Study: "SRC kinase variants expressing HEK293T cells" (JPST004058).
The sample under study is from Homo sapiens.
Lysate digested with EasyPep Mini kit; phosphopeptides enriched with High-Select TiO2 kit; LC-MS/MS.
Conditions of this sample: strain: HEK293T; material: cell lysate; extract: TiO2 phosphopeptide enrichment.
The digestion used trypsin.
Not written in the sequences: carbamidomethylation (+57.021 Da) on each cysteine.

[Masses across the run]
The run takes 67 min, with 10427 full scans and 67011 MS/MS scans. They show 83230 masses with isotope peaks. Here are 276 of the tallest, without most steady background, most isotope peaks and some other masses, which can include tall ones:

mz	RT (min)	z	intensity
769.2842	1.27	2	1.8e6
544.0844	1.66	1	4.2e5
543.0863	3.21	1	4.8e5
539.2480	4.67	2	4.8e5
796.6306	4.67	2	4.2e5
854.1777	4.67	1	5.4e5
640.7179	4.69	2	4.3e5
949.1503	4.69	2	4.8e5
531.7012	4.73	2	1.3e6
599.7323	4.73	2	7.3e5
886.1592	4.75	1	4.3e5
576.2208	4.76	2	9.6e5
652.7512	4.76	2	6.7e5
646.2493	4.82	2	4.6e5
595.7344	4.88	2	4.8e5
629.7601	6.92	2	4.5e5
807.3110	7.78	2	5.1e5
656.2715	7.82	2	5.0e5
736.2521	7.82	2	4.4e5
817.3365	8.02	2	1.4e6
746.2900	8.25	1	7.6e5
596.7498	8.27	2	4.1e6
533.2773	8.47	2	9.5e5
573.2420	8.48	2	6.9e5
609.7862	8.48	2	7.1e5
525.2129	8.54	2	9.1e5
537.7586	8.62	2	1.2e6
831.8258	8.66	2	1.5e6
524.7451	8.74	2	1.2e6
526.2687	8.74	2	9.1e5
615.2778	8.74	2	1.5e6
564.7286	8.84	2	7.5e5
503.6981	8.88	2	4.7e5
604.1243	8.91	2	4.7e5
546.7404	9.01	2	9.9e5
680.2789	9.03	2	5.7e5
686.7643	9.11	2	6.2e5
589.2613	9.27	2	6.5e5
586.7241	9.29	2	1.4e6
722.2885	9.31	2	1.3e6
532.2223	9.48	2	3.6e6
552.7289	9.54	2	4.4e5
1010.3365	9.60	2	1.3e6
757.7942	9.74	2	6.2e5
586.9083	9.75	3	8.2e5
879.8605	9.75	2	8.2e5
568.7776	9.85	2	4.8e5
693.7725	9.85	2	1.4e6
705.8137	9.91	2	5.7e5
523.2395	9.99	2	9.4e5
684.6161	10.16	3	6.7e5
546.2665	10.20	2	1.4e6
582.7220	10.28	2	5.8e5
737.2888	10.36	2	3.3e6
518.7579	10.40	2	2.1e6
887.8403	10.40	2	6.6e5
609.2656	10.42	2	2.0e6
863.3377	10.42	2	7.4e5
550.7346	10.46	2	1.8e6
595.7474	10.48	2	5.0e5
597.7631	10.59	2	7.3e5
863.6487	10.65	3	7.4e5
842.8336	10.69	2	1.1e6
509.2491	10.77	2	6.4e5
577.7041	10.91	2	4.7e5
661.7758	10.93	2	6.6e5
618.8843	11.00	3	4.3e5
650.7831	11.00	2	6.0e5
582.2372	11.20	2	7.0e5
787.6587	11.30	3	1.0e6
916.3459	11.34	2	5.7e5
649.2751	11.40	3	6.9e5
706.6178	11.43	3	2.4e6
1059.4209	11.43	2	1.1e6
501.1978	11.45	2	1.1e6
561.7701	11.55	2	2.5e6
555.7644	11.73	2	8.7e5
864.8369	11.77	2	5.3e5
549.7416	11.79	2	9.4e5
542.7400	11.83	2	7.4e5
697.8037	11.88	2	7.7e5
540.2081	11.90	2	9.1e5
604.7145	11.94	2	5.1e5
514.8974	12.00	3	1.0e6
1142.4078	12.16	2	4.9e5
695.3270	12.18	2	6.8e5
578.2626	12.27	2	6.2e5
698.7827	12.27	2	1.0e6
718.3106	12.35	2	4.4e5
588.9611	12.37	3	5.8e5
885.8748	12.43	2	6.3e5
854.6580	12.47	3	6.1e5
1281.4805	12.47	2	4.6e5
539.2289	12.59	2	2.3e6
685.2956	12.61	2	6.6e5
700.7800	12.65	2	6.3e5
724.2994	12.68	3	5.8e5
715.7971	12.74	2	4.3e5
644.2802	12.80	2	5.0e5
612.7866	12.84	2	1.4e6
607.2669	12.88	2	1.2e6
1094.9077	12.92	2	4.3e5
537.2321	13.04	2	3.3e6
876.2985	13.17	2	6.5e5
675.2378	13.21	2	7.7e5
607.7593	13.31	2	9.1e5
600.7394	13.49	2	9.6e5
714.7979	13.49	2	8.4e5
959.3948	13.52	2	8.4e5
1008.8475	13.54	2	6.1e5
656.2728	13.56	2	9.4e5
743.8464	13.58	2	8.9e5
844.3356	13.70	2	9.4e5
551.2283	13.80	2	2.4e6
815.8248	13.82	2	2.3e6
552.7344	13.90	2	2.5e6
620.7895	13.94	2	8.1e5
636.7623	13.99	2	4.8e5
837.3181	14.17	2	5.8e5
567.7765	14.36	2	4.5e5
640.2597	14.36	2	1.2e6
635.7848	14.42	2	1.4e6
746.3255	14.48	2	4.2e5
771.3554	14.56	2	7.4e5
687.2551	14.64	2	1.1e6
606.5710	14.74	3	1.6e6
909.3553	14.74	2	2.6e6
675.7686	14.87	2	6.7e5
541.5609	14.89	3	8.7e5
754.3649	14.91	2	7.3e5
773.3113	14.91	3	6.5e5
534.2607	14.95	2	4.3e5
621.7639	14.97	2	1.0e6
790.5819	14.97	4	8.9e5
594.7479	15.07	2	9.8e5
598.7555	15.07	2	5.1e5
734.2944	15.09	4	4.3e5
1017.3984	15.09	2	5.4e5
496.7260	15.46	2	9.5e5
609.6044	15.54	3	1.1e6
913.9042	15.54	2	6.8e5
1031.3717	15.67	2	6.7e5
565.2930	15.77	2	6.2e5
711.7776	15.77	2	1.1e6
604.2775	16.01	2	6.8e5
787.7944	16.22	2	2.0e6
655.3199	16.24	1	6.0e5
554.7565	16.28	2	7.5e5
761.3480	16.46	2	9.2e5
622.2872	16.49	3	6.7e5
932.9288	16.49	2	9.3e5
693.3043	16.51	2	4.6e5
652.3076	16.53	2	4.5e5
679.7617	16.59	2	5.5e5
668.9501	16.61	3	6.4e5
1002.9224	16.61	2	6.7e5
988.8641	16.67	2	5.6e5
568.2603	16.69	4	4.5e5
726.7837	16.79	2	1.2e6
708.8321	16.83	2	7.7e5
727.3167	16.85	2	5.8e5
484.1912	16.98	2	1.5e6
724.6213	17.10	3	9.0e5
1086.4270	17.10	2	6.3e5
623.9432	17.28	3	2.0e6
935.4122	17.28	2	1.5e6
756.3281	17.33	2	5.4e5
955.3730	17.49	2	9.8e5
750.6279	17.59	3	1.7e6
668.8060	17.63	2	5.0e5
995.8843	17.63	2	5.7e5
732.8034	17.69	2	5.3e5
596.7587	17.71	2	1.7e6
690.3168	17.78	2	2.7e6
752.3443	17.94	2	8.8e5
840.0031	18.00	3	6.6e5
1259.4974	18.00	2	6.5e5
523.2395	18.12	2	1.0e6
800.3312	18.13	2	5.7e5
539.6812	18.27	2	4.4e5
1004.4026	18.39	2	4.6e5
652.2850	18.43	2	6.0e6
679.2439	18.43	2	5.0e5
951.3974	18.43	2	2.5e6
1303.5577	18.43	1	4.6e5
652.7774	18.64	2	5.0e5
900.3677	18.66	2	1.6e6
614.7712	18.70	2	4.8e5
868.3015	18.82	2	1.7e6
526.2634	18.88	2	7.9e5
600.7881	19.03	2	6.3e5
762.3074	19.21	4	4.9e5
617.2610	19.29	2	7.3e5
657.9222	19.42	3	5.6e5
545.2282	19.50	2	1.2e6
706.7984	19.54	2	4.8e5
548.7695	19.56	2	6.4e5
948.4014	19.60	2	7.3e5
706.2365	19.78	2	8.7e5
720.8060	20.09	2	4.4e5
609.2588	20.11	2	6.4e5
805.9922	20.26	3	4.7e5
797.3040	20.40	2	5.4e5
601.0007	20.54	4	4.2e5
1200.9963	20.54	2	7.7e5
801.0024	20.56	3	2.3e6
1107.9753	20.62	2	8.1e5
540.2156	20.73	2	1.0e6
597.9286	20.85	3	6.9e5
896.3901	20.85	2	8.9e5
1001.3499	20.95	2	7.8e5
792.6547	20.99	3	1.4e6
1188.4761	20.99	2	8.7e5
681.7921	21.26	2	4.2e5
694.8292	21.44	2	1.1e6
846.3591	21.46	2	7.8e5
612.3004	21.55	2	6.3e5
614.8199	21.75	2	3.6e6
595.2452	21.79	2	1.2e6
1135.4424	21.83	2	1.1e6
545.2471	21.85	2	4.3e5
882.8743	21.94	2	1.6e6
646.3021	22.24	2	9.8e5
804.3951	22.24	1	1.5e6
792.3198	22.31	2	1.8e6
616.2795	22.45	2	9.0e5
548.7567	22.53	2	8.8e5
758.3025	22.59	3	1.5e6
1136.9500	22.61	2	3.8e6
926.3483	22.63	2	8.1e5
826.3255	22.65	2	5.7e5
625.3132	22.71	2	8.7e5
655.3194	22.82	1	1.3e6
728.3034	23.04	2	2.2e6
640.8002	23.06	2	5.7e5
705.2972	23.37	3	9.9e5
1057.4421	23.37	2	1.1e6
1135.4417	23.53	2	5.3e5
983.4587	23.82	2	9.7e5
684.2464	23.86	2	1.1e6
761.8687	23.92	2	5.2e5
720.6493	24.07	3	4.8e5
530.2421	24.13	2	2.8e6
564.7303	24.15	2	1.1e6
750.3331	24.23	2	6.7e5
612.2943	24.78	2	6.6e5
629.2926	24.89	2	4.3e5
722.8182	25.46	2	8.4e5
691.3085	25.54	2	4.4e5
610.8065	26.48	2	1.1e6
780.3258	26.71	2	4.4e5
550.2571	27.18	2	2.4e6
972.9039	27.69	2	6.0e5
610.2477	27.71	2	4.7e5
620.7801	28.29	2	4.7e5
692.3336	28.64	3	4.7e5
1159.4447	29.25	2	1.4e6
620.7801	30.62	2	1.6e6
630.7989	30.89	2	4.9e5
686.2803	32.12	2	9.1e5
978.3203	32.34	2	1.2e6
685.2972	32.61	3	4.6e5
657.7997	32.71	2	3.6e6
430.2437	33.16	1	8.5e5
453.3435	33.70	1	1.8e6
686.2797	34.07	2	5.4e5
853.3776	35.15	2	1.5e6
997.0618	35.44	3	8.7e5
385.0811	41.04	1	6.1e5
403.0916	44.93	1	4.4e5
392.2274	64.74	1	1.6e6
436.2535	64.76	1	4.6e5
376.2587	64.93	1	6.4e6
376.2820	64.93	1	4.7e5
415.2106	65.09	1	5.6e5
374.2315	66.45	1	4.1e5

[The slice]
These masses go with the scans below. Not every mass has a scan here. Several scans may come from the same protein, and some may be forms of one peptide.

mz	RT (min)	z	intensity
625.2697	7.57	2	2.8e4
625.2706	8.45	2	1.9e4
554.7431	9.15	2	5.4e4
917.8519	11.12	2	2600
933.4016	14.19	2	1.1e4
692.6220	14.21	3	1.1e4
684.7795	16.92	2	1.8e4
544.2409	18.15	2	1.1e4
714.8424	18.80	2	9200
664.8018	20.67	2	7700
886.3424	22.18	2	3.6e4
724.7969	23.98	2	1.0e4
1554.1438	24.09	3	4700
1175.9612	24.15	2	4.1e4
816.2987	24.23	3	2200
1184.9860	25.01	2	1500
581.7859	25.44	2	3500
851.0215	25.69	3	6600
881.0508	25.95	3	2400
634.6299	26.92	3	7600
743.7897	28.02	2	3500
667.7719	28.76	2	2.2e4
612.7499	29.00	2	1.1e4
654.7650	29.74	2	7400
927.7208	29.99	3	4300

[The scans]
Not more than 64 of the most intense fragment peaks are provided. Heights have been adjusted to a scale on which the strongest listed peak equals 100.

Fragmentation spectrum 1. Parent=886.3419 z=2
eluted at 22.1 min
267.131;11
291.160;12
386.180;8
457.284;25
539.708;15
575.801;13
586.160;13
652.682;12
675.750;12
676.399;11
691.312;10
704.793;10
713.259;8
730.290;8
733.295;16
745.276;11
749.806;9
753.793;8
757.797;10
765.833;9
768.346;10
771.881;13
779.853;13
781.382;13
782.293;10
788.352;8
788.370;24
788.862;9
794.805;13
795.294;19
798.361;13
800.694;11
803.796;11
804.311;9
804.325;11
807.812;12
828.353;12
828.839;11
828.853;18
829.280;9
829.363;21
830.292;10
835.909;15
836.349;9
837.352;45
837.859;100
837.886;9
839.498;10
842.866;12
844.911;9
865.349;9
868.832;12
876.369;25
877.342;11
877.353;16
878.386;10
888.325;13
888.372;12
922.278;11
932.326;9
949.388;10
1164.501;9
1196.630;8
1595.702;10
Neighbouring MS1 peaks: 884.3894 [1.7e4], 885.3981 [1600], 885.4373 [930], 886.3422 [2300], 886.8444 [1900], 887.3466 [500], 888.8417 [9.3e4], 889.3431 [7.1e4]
Assignment: LTKPKS[Phospho]DES[Phospho]DEDTF (40%); or LT[Phospho]KPKS[Phospho]DESDEDTF (25%); or LT[Phospho]KPKSDES[Phospho]DEDTF (10%); or LTKPKSDES[Phospho]DEDT[Phospho]F (5%)
Same sequence; the site is what is uncertain.
What each peak is for the leading candidate:
  267.131 y2
  730.290 y12-H3PO4²⁺
  794.805 b13-H2O²⁺
  795.294 b13-NH3²⁺
  803.796 b13²⁺
  837.352 precursor-H3PO4²⁺
  877.342 precursor-H2O²⁺
  922.278 y7

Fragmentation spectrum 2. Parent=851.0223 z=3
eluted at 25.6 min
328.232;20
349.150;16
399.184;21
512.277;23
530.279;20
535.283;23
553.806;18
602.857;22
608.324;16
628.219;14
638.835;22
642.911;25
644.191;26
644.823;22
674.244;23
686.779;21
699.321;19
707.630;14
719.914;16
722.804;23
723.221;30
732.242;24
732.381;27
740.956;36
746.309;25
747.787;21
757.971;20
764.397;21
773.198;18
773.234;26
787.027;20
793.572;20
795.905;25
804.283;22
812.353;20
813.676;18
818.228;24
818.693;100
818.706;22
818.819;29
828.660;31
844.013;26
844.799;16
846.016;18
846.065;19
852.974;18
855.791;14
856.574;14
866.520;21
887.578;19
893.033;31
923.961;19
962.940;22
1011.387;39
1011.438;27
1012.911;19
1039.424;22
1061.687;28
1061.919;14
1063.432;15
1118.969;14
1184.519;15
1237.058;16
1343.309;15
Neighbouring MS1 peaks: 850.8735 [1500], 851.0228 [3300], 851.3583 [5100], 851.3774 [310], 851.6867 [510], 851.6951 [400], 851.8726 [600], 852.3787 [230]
Assignment: DSLITPHVSRS[Phospho]ST[Phospho]PRES[Phospho]PCGK (15%); or DSLITPHVSRS[Phospho]S[Phospho]TPRES[Phospho]PCGK (10%); or DSLITPHVSRSS[Phospho]T[Phospho]PRES[Phospho]PCGK (10%)
Same sequence; the site is what is uncertain.
What each peak is for the leading candidate:
  512.277 b5-H2O
  530.279 b5
  553.806 b10²⁺
  628.219 y5
  674.244 y11-H3PO4²⁺
  723.221 y11²⁺
  764.397 b7
  844.799 y13²⁺
  1011.387 y16²⁺
  1012.911 y17-H3PO4²⁺
  1061.919 y17²⁺

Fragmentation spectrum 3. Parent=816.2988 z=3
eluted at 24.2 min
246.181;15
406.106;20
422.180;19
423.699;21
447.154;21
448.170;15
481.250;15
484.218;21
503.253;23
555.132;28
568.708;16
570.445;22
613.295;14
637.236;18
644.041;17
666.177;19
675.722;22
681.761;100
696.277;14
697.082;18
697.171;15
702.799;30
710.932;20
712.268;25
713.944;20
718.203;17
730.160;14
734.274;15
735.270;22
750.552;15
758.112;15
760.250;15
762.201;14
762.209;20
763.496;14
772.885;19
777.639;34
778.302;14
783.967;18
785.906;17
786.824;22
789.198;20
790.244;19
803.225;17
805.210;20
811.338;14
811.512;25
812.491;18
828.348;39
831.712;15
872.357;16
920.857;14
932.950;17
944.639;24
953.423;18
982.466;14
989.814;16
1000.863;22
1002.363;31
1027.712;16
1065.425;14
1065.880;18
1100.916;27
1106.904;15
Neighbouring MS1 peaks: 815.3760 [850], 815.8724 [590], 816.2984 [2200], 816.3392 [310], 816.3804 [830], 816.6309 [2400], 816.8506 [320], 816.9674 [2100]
Assignment: DMAECST[Phospho]PLPEDCS[Phospho]PTHSPR (45%); or DMAECST[Phospho]PLPEDCSPTHS[Phospho]PR (30%); or DMAECST[Phospho]PLPEDCSPT[Phospho]HSPR (5%)
Same sequence; the site is what is uncertain.
What each peak is for the leading candidate:
  422.180 y7-H2O²⁺
  447.154 b4
  568.708 y9²⁺
  681.761 y11²⁺
  734.274 y18³⁺
  778.302 y13-NH3²⁺
  786.824 y13²⁺
  828.348 y14-H3PO4²⁺
  920.857 y15²⁺
  1000.863 y16²⁺
  1100.916 y18²⁺

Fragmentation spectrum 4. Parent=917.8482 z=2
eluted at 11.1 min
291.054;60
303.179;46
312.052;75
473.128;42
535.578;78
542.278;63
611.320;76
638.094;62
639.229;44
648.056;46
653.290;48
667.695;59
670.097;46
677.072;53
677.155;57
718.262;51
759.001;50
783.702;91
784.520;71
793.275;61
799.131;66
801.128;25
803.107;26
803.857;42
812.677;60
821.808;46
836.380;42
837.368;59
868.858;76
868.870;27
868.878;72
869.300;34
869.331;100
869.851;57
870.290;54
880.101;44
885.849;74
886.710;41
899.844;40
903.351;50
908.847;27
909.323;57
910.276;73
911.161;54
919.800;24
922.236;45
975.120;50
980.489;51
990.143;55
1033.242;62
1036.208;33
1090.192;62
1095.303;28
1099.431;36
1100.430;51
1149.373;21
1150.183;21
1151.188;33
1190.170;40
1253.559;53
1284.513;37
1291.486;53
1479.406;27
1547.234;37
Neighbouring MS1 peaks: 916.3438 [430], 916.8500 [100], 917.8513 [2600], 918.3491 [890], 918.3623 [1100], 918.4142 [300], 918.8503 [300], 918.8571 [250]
Assignment: RNSNS[Phospho]PPS[Phospho]PSSM[Oxidation]NQR (20%); or RNSNS[Phospho]PPSPSS[Phospho]M[Oxidation]NQR (10%); or RNSNS[Phospho]PPSPS[Phospho]SM[Oxidation]NQR (10%); or RNS[Phospho]NSPPS[Phospho]PSSM[Oxidation]NQR (5%)
Same sequence; the site is what is uncertain.
What each peak is for the leading candidate:
  303.179 y2
  639.229 b5
  718.262 b6-H2O
  868.858 precursor-H3PO4²⁺
  885.849 precursor-CH4SO²⁺
  908.847 precursor-H2O²⁺
  909.323 precursor-NH3²⁺
  1099.431 y9

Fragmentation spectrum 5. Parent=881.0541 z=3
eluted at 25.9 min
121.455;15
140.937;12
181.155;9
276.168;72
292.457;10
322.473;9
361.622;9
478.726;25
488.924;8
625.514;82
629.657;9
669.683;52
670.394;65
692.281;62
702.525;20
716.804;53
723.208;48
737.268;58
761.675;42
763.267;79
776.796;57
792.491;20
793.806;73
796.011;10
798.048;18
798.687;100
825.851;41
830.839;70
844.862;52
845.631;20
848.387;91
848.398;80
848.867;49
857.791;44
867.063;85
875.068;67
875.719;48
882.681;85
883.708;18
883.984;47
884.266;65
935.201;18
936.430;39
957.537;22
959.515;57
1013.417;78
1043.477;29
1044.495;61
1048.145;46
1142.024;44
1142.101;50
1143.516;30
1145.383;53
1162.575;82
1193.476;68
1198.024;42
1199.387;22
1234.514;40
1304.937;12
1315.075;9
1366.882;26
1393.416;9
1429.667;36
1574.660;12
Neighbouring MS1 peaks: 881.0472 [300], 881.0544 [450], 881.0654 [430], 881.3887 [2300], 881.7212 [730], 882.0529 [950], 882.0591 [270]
Assignment: TEEPLGS[Phospho]PHPSGTVESPGEGPQDTR (25%); or T[Phospho]EEPLGSPHPSGTVESPGEGPQDTR (25%)
Same sequence; the site is what is uncertain.
What each peak is for the leading candidate:
  276.168 y2
  478.726 y9²⁺
  848.398 precursor-H3PO4³⁺
  1013.417 b20²⁺
  1043.477 y10
  1429.667 y14

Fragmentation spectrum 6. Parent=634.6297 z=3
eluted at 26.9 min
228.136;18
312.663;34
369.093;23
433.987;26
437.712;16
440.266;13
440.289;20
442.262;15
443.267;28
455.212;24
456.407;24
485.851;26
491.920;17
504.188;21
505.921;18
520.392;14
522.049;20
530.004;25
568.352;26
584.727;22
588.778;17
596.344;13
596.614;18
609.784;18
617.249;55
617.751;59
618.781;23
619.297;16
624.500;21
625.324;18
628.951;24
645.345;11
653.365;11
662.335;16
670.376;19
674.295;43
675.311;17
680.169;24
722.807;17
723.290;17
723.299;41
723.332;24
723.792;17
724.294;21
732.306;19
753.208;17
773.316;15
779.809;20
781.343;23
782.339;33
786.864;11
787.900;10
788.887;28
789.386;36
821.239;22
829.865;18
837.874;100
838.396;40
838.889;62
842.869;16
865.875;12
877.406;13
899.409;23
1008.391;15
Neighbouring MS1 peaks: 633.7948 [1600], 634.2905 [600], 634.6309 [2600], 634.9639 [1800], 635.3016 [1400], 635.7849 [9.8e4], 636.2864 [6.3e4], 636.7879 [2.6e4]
Assignment: NILVQTPESES[Phospho]PQSHR (65%); or NILVQTPES[Phospho]ESPQSHR (15%); or NILVQTPESESPQS[Phospho]HR (10%)
Same sequence; the site is what is uncertain.
What each peak is for the leading candidate:
  228.136 b2
  312.663 y5²⁺
  440.289 b4
  455.212 y8-H3PO4²⁺
  568.352 b5
  617.249 y10²⁺
  617.751 y10²⁺ M+1
  618.781 y11-H3PO4²⁺
  628.951 precursor-NH3³⁺
  722.807 y12-H2O²⁺
  723.290 y12-NH3²⁺
  723.792 y12-NH3²⁺ M+1
  724.294 y12-NH3²⁺ M+2
  773.316 y6-H2O
  781.343 y13²⁺
  788.887 y14-H3PO4²⁺
  789.386 y14-H3PO4²⁺ M+1
  837.874 y14²⁺

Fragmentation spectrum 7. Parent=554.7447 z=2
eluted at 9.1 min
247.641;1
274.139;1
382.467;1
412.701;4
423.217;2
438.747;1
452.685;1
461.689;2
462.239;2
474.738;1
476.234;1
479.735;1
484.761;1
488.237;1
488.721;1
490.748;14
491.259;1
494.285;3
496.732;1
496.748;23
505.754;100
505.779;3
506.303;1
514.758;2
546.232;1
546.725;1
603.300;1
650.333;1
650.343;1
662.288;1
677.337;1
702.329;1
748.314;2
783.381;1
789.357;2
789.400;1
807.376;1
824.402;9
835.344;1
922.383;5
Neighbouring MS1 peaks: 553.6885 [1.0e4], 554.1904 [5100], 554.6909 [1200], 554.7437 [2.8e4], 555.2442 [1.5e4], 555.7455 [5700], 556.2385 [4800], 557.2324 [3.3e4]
Assignment: SVSSSS[Phospho]YRR (55%); or SVSSS[Phospho]SYRR (40%)
Same sequence; the site is what is uncertain.
What each peak is for the leading candidate:
  274.139 b3
  412.701 y7-H3PO4²⁺
  452.685 y7-H2O²⁺
  461.689 y7²⁺
  462.239 y8-H3PO4²⁺
  494.285 y3
  505.754 precursor-H3PO4²⁺
  546.232 precursor-NH3²⁺
  650.333 y5-H3PO4
  748.314 y5
  824.402 y7-H3PO4
  835.344 y6
  922.383 y7

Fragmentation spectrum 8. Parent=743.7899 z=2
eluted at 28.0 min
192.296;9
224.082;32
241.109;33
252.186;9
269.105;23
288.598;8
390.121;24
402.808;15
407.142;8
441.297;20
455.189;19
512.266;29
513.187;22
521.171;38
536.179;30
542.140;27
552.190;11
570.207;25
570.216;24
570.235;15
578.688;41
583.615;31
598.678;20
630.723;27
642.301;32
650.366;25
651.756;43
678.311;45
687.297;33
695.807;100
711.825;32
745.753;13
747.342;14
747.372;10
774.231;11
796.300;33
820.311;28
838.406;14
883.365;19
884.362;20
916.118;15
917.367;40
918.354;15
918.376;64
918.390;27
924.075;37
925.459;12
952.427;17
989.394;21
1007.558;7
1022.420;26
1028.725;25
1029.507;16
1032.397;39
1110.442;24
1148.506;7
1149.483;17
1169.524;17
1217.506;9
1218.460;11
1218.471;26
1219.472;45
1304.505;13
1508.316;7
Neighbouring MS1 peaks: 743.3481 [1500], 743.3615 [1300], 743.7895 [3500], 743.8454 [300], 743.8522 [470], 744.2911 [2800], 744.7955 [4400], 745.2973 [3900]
Assignment: MHWDPEY[Phospho]SDVK (98%)
What each peak is:
  241.109 a2
  269.105 b2
  455.189 b3
  570.216 b4
  796.300 b6
  820.311 y6
  917.367 y7
  1032.397 y8
  1218.471 y9

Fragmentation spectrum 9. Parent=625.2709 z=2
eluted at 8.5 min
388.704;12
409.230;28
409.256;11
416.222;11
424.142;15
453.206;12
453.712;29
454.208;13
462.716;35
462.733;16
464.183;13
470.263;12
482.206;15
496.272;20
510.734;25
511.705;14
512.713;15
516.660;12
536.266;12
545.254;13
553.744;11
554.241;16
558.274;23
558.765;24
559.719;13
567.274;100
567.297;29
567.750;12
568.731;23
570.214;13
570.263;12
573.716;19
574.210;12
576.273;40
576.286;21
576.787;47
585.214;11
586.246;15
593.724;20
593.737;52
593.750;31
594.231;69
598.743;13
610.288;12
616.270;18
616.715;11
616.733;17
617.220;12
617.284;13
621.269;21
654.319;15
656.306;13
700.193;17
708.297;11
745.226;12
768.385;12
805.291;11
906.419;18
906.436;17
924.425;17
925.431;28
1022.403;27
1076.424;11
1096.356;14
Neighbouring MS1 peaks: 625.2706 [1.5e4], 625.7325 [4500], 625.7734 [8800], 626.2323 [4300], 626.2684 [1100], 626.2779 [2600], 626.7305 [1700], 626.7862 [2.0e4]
Assignment: LNSS[Phospho]NSASPHR (75%); or LNS[Phospho]SNSASPHR (20%)
Same sequence; the site is what is uncertain.
What each peak is for the leading candidate:
  409.230 y3
  462.716 y9-H3PO4²⁺
  496.272 y4
  511.705 y9²⁺
  559.719 y10-H2O²⁺
  567.297 y5
  568.731 y10²⁺
  576.286 precursor-H3PO4²⁺
  616.270 precursor-H2O²⁺
  656.306 b7-H3PO4
  768.385 y7
  924.425 y9-H3PO4
  1022.403 y9

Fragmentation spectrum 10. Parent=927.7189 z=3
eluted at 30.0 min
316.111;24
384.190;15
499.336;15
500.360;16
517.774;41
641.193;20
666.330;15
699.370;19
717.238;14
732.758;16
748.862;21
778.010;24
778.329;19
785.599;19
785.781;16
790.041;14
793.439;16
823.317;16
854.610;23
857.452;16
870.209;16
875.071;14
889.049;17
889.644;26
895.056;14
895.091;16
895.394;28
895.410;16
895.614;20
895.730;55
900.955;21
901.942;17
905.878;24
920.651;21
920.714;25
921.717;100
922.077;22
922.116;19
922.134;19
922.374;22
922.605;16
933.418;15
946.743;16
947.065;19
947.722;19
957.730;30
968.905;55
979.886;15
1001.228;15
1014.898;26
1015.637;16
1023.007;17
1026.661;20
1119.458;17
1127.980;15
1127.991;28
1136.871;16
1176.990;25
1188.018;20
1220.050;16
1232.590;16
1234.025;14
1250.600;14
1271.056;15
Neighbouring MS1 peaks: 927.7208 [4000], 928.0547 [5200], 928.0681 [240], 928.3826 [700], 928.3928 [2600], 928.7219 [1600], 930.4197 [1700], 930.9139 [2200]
Assignment: EDALDDSVSSSS[Phospho]VHAS[Phospho]PLASS[Phospho]PVRK (15%); or EDALDDSVSSS[Phospho]SVHAS[Phospho]PLASS[Phospho]PVRK (5%); or EDALDDSVSSSSVHAS[Phospho]PLAS[Phospho]S[Phospho]PVRK (5%); or EDALDDSVSS[Phospho]SSVHAS[Phospho]PLASS[Phospho]PVRK (5%)
Same sequence; the site is what is uncertain.
What each peak is for the leading candidate:
  316.111 b3
  499.336 y4
  517.774 y9²⁺
  666.330 y5
  895.056 precursor-H3PO4³⁺
  895.394 precursor-H3PO4³⁺ M+1
  895.730 precursor-H3PO4³⁺ M+2
  921.717 precursor-H2O³⁺
  968.905 y17²⁺
  1014.898 b19²⁺
  1119.458 y20²⁺
  1127.991 y21-H3PO4²⁺
  1176.990 y21²⁺
  1220.050 y23-H3PO4²⁺

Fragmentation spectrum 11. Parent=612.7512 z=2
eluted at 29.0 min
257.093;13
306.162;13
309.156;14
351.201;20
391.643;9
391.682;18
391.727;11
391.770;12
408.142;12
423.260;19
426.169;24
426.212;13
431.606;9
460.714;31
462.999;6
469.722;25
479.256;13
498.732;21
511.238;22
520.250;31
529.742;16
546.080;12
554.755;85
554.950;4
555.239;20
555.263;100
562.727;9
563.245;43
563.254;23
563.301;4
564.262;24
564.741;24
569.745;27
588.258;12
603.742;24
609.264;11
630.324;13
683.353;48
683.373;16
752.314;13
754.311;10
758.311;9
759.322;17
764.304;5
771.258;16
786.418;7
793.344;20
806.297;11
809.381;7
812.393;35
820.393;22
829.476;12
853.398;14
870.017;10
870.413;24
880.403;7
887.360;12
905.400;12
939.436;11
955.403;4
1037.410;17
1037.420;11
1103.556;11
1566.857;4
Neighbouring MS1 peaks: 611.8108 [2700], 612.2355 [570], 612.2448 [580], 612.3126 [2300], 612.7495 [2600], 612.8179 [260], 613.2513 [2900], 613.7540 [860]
Assignment: STS[Phospho]GEGFQFGK (85%); or ST[Phospho]SGEGFQFGK (10%)
Same sequence; the site is what is uncertain.
What each peak is for the leading candidate:
  351.201 y3
  426.212 y8-H2O²⁺
  469.722 y9-H3PO4²⁺
  479.256 y4
  520.250 y10-H3PO4²⁺
  603.742 precursor-H2O²⁺
  683.353 y6
  812.393 y7

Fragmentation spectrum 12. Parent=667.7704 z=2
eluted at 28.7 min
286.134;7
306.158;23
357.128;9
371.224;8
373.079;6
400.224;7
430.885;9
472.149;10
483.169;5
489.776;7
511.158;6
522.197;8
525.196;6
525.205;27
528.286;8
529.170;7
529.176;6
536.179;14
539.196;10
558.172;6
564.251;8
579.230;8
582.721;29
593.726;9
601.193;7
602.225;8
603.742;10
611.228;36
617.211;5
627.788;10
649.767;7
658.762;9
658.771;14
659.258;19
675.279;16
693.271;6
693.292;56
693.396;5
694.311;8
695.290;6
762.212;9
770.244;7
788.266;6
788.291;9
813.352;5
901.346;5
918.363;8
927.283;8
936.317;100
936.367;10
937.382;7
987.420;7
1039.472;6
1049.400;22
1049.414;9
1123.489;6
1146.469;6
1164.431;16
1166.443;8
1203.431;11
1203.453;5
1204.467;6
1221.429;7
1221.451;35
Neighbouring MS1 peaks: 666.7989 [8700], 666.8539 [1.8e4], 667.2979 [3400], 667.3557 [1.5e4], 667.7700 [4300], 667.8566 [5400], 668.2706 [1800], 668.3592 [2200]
Assignment: LGDLY[Phospho]EEEMR (99%)
What each peak is:
  306.158 y2
  373.079 int. Y[Phospho]E
  472.149 int. DLY[Phospho]
  525.205 y7²⁺
  529.170 int. GDLY[Phospho]
  564.251 y4
  582.721 y8²⁺
  601.193 int. DLY[Phospho]E
  602.225 y9-H2O²⁺
  611.228 y9²⁺
  658.762 precursor-H2O²⁺
  659.258 precursor-NH3²⁺
  675.279 y5-H2O
  693.292 y5
  936.317 y6
  1049.400 y7
  1164.431 y8
  1203.431 y9-H2O
  1221.451 y9

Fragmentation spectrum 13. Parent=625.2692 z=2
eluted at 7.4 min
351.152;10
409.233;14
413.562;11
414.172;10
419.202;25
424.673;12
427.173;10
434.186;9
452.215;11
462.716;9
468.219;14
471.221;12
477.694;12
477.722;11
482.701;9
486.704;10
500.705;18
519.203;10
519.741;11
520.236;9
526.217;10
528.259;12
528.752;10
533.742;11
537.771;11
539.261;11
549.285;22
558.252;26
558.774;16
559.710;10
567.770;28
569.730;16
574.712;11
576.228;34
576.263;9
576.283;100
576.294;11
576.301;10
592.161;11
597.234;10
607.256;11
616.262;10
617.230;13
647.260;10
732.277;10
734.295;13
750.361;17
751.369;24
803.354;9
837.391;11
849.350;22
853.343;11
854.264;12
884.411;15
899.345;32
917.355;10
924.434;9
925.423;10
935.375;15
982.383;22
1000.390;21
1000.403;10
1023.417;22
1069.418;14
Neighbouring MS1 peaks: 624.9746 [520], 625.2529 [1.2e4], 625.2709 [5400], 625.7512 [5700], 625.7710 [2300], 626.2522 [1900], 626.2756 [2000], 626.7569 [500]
Assignment: LNSSNSAS[Phospho]PHR (99%)
What each peak is:
  409.233 y3
  419.202 y8-H3PO4²⁺
  424.673 y7²⁺
  462.716 y9-H3PO4²⁺
  519.741 y10-H3PO4²⁺
  549.285 y5-H3PO4
  576.228 y4
  576.283 precursor-H3PO4²⁺
  616.262 precursor-H2O²⁺
  647.260 y5
  734.295 y6
  750.361 y7-H3PO4
  837.391 y8-H3PO4
  917.355 y8-H2O
  924.434 y9-H3PO4
  935.375 y8

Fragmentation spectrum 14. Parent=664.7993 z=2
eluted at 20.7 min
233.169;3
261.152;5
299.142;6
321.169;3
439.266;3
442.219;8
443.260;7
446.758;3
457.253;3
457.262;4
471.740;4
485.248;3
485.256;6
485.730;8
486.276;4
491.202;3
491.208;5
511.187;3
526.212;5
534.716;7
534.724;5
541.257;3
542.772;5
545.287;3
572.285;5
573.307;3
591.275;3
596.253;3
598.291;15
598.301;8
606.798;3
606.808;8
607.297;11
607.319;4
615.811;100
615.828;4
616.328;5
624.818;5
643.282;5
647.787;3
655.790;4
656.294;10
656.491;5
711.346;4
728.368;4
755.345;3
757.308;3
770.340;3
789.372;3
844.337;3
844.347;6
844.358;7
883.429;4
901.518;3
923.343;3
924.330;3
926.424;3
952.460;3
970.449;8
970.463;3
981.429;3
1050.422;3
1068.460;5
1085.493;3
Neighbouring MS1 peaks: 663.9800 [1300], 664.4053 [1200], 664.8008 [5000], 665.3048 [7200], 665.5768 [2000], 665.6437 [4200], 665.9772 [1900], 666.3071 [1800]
Assignment: FLSHSTDS[Phospho]LNK (85%); or FLSHST[Phospho]DSLNK (15%)
Same sequence; the site is what is uncertain.
What each peak is for the leading candidate:
  233.169 a2
  261.152 y2
  442.219 y8-H3PO4²⁺
  443.260 y4-H3PO4
  485.248 b4
  485.730 b9-H3PO4²⁺
  491.208 y8²⁺
  526.212 y9-NH3²⁺
  534.724 b9²⁺
  572.285 b5
  591.275 y10²⁺
  615.811 precursor-H3PO4²⁺
  655.790 precursor-H2O²⁺
  656.294 precursor-NH3²⁺
  757.308 y6
  770.340 b7-H2O
  844.347 y7
  883.429 y8-H3PO4
  970.463 b9-H3PO4
  1050.422 b9-H2O
  1068.460 b9

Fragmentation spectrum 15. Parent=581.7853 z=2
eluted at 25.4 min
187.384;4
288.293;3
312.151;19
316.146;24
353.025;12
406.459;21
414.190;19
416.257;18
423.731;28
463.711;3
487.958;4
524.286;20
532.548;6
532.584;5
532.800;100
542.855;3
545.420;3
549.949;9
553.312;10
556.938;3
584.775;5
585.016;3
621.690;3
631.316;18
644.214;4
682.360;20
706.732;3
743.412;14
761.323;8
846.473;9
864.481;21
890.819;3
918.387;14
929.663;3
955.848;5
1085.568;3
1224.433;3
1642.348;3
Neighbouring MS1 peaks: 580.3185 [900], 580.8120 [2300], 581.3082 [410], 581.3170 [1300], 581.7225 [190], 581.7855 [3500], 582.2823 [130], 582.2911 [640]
Assignment: TVS[Phospho]LEHLQR (75%); or T[Phospho]VSLEHLQR (20%)
Same sequence; the site is what is uncertain.
What each peak is for the leading candidate:
  416.257 y3
  532.800 precursor-H3PO4²⁺
  553.312 y4
  682.360 y5
  864.481 y7-H3PO4

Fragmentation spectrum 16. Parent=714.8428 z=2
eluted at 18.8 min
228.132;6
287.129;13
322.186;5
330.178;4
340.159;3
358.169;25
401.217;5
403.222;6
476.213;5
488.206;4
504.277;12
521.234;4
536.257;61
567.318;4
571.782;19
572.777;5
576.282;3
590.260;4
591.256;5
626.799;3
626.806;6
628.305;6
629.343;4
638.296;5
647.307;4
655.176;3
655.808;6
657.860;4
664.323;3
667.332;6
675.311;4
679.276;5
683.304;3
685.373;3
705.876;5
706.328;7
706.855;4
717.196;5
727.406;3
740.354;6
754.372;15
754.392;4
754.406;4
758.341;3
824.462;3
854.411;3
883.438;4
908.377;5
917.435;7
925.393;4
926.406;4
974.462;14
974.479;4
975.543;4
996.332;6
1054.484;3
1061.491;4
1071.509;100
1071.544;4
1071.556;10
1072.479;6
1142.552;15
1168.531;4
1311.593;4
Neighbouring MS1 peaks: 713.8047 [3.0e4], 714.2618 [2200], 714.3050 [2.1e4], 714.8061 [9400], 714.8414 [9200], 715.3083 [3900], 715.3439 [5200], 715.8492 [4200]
Assignment: TGQAPGYSYTAANK (99%)
What each peak is:
  330.178 a4
  340.159 b4-H2O
  358.169 b4
  403.222 y4
  504.277 y5
  536.257 y10²⁺
  571.782 y11²⁺
  626.799 y12-H2O²⁺
  655.808 y13-NH3²⁺
  664.323 y13²⁺
  667.332 y6
  675.311 b7
  706.328 precursor-NH3²⁺
  754.372 y7
  908.377 b9-NH3
  917.435 y8
  925.393 b9
  974.462 y9
  1054.484 y10-NH3
  1071.509 y10
  1142.552 y11
  1168.531 b12

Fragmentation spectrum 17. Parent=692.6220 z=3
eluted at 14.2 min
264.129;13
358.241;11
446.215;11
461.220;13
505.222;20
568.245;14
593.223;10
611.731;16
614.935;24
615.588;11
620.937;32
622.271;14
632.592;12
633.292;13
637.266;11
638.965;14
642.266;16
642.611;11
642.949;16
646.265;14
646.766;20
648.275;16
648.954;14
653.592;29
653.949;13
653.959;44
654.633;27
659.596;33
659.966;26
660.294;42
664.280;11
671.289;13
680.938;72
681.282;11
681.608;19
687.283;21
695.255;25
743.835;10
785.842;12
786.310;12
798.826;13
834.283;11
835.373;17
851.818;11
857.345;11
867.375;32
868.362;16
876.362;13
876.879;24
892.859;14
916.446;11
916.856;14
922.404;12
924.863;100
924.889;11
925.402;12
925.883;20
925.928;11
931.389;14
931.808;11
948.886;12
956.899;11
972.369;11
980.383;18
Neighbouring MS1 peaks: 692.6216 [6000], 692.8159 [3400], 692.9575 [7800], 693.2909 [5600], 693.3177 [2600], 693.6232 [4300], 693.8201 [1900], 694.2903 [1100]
Assignment: VQAM[Oxidation]QIS[Phospho]SEKEEDDNEK (50%); or VQAM[Oxidation]QISS[Phospho]EKEEDDNEK (40%)
Same sequence; the site is what is uncertain.
What each peak is for the leading candidate:
  446.215 b4
  505.222 y4
  568.245 y9²⁺
  646.265 y11-H3PO4²⁺
  646.766 y11-H3PO4²⁺ M+1
  659.596 y16³⁺
  659.966 precursor-H3PO4³⁺
  664.280 b11²⁺
  671.289 precursor-CH4SO³⁺
  695.255 y11²⁺
  786.310 b13²⁺
  892.859 y15-CH4SO²⁺
  924.863 y15²⁺
  980.383 y16-NH3²⁺

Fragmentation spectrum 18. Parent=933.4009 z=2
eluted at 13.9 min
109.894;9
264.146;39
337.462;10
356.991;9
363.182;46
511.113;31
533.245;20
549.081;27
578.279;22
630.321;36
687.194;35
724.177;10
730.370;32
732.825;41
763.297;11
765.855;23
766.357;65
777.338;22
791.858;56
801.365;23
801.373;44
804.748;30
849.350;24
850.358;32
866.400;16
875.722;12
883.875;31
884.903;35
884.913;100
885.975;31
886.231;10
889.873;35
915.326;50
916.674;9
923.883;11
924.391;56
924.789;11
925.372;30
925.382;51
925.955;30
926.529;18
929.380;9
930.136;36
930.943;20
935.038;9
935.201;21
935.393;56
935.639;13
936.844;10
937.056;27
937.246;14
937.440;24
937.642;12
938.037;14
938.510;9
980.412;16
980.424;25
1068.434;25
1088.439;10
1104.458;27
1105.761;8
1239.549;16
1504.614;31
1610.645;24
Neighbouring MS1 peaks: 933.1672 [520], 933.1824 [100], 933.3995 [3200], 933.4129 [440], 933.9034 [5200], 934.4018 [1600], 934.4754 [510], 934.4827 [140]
Assignment: APS[Phospho]PPPTASNSSNSQSEK (90%)
What each peak is:
  363.182 y3
  578.279 y5
  630.321 b7-H3PO4
  765.855 y15²⁺
  849.350 y16²⁺
  866.400 y8
  924.391 precursor-H2O²⁺
  980.424 y9
  1239.549 y12

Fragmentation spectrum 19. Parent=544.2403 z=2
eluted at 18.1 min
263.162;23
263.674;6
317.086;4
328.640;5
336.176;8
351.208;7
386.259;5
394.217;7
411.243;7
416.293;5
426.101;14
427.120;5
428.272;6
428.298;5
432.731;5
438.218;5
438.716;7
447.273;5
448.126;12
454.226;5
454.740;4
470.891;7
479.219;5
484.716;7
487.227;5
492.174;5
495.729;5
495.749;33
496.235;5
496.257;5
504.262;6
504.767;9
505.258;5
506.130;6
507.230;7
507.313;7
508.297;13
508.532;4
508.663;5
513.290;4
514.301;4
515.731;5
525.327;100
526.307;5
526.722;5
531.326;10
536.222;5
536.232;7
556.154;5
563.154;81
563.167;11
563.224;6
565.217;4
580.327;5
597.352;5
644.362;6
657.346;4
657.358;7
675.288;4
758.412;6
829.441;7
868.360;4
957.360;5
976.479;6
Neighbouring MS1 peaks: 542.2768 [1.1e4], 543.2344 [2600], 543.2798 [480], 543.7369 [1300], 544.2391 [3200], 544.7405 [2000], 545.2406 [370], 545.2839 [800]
Assignment: GFY[Phospho]DPPRR (98%)
What each peak is:
  263.162 y4²⁺
  411.243 y3-NH3
  428.272 y3
  448.126 b3
  506.130 int. FY[Phospho]D
  507.313 y4-H2O
  508.297 y4-NH3
  515.731 y7²⁺
  525.327 y4
  563.154 b4

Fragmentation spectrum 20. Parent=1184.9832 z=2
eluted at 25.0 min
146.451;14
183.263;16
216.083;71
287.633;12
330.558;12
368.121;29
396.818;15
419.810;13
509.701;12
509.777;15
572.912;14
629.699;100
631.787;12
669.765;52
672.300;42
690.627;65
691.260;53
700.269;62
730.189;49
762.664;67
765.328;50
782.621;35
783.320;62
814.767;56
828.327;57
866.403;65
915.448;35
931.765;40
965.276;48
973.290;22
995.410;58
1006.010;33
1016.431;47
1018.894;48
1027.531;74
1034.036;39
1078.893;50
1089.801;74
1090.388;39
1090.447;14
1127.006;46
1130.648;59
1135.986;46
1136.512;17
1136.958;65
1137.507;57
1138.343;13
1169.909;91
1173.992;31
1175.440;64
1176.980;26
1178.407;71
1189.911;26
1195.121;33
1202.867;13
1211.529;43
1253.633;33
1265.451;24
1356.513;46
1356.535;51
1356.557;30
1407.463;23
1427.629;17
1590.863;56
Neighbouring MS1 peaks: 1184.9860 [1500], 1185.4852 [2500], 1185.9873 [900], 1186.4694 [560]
Assignment: LSS[Phospho]LSSQTEPTSAGDQYDCSR (40%); or LSSLS[Phospho]SQTEPTSAGDQYDCSR (15%); or LS[Phospho]SLSSQTEPTSAGDQYDCSR (15%); or LSSLSS[Phospho]QTEPTSAGDQYDCSR (5%)
Same sequence; the site is what is uncertain.
What each peak is for the leading candidate:
  368.121 b3
  669.765 y12-H2O²⁺
  700.269 y5
  765.328 b7-H2O
  783.320 b7
  828.327 y6
  915.448 b9-H3PO4
  995.410 b9-H2O
  1135.986 precursor-H3PO4²⁺
  1211.529 b11
  1356.557 y12

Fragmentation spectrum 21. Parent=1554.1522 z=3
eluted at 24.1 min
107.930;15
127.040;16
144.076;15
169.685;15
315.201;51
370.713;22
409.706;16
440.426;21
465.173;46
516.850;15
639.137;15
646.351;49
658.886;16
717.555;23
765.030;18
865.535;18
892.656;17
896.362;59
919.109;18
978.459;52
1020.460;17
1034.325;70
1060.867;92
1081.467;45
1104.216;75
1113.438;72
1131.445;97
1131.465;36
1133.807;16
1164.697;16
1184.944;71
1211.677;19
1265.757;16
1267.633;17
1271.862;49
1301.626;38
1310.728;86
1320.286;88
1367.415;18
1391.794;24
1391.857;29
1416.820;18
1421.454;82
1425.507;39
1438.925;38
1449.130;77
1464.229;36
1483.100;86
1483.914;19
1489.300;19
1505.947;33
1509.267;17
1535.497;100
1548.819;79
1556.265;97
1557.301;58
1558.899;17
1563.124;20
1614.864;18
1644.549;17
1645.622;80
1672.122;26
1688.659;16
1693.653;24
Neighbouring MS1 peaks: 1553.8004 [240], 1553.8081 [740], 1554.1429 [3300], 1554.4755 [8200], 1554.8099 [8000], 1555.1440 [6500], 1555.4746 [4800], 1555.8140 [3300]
Assignment: not identified

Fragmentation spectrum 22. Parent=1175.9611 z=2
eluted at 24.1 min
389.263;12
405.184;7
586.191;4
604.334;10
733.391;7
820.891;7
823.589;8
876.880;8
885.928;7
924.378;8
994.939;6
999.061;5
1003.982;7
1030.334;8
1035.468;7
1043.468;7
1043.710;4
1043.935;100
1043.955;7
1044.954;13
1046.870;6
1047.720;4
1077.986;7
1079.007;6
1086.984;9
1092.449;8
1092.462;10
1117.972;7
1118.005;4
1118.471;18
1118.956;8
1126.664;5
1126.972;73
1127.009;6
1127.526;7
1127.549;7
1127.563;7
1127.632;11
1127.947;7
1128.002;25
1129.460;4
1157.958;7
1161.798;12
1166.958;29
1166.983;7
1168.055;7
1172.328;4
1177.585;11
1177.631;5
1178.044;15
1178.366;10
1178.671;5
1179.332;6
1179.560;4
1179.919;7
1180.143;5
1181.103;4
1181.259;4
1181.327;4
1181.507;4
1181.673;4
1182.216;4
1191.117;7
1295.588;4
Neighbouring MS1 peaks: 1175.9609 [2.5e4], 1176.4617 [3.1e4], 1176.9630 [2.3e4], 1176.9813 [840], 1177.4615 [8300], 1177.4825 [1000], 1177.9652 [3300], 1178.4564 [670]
Assignment: S[Phospho]PGYESESSRYES[Phospho]QNTELK (20%); or S[Phospho]PGYESESS[Phospho]RYESQNTELK (10%); or S[Phospho]PGYESES[Phospho]SRYESQNTELK (10%); or S[Phospho]PGYES[Phospho]ESSRYESQNTELK (5%)
Same sequence; the site is what is uncertain.
What each peak is for the leading candidate:
  604.334 y5
  994.939 y17-H3PO4²⁺
  1043.468 y18-H3PO4²⁺
  1043.935 y17²⁺
  1092.462 y18²⁺
  1126.972 precursor-H3PO4²⁺
  1166.958 precursor-H2O²⁺

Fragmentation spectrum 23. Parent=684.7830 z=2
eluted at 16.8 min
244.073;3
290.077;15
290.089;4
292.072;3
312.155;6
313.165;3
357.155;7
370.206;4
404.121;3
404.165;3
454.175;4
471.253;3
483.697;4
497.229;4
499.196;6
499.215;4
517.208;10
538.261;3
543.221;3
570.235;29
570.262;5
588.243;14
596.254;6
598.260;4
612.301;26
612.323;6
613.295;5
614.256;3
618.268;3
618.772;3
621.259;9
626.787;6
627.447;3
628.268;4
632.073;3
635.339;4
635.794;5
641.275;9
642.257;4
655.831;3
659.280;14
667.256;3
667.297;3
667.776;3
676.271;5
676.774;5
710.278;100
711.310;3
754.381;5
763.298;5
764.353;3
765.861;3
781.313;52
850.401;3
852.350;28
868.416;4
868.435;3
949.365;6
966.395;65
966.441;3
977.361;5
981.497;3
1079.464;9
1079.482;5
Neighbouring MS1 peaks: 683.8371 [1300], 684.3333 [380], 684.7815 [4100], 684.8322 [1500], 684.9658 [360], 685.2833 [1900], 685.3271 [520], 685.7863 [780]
Assignment: ECINAAPDS[Phospho]PSK (65%); or ECINAAPDSPS[Phospho]K (20%)
Same sequence; the site is what is uncertain.
What each peak is for the leading candidate:
  290.077 b2
  370.206 int. INAA
  483.697 y9²⁺
  499.196 b4-H2O
  517.208 b4
  570.235 b5-H2O
  588.243 b5
  612.301 y6-H3PO4
  635.794 precursor-H3PO4²⁺
  641.275 b6-H2O
  642.257 b6-NH3
  659.280 b6
  676.271 precursor-NH3²⁺
  676.774 precursor-NH3²⁺ M+1
  710.278 y6
  754.381 y8-H3PO4
  763.298 y7-H2O
  781.313 y7
  852.350 y8
  868.416 y9-H3PO4
  949.365 y9-NH3
  966.395 y9
  981.497 y10-H3PO4
  1079.482 y10

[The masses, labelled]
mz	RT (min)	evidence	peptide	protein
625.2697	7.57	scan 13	LNSSNSAS[Phospho]PHR	RANBP2
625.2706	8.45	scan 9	LNSS[Phospho]NSASPHR (site uncertain)	RANBP2
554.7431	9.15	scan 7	SVSSSS[Phospho]YRR (site uncertain)	VIM
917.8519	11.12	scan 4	RNSNS[Phospho]PPS[Phospho]PSSM[Oxidation]NQR (only a guess)	IRF2BP2, if the peptide is right
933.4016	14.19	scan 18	APS[Phospho]PPPTASNSSNSQSEK	MIER1
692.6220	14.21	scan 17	VQAM[Oxidation]QIS[Phospho]SEKEEDDNEK (site uncertain)	CDV3
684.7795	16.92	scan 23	ECINAAPDS[Phospho]PSK (site uncertain)	BRAP
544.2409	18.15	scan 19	GFY[Phospho]DPPRR	HNRNPH3
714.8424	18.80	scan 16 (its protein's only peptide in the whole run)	TGQAPGYSYTAANK	CYCS (rests on one peptide)
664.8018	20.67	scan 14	FLSHSTDS[Phospho]LNK (site uncertain)	AKAP13
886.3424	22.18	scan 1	LTKPKS[Phospho]DES[Phospho]DEDTF (only a guess)	SLC35A5, if the peptide is right
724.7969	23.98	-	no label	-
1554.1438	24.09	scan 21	no label	-
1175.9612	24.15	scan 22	S[Phospho]PGYESESSRYES[Phospho]QNTELK (only a guess)	ZNF768, if the peptide is right
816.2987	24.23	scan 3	DMAECST[Phospho]PLPEDCS[Phospho]PTHSPR (site uncertain)	AKAP13
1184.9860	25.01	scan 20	LSS[Phospho]LSSQTEPTSAGDQYDCSR (only a guess)	KIAA1671, if the peptide is right
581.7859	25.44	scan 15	TVS[Phospho]LEHLQR (site uncertain)	CDK5RAP2
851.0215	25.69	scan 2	DSLITPHVSRS[Phospho]ST[Phospho]PRES[Phospho]PCGK (only a guess)	RANBP2 (or a close relative), if the peptide is right
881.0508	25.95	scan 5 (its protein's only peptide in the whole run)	TEEPLGS[Phospho]PHPSGTVESPGEGPQDTR (only a guess)	ZNF446, if the peptide is right (rests on one peptide)
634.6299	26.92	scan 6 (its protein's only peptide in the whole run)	NILVQTPESES[Phospho]PQSHR (site uncertain)	TRIM9 (rests on one peptide)
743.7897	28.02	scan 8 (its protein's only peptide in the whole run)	MHWDPEY[Phospho]SDVK	CNOT6 (or a close relative) (rests on one peptide)
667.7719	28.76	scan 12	LGDLY[Phospho]EEEMR	VIM
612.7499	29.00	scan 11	STS[Phospho]GEGFQFGK (site uncertain)	RANBP2 (or a close relative)
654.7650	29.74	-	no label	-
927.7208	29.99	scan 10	EDALDDSVSSSS[Phospho]VHAS[Phospho]PLASS[Phospho]PVRK (only a guess)	RANBP2 (or a close relative), if the peptide is right

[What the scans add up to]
- Scans 3 and 14: 2 peptides of A-kinase anchor protein 13 (AKAP13, Q12802). These scans cover residues 1925-1935 and 2385-2404 of its 2813 residues.
- Scans 7 and 12: 2 peptides of Vimentin (VIM, P08670). These scans cover residues 5-13 and 146-155 of its 466 residues.
- Scans 9, 11 and 13: 2 peptides of E3 SUMO-protein ligase RanBP2 (RANBP2, P49792). These scans cover residues 830-840 and 1953-1963 of its 3224 residues. 1 of the peptides could also come from a close relative. Scans 2 and 10 may belong here too.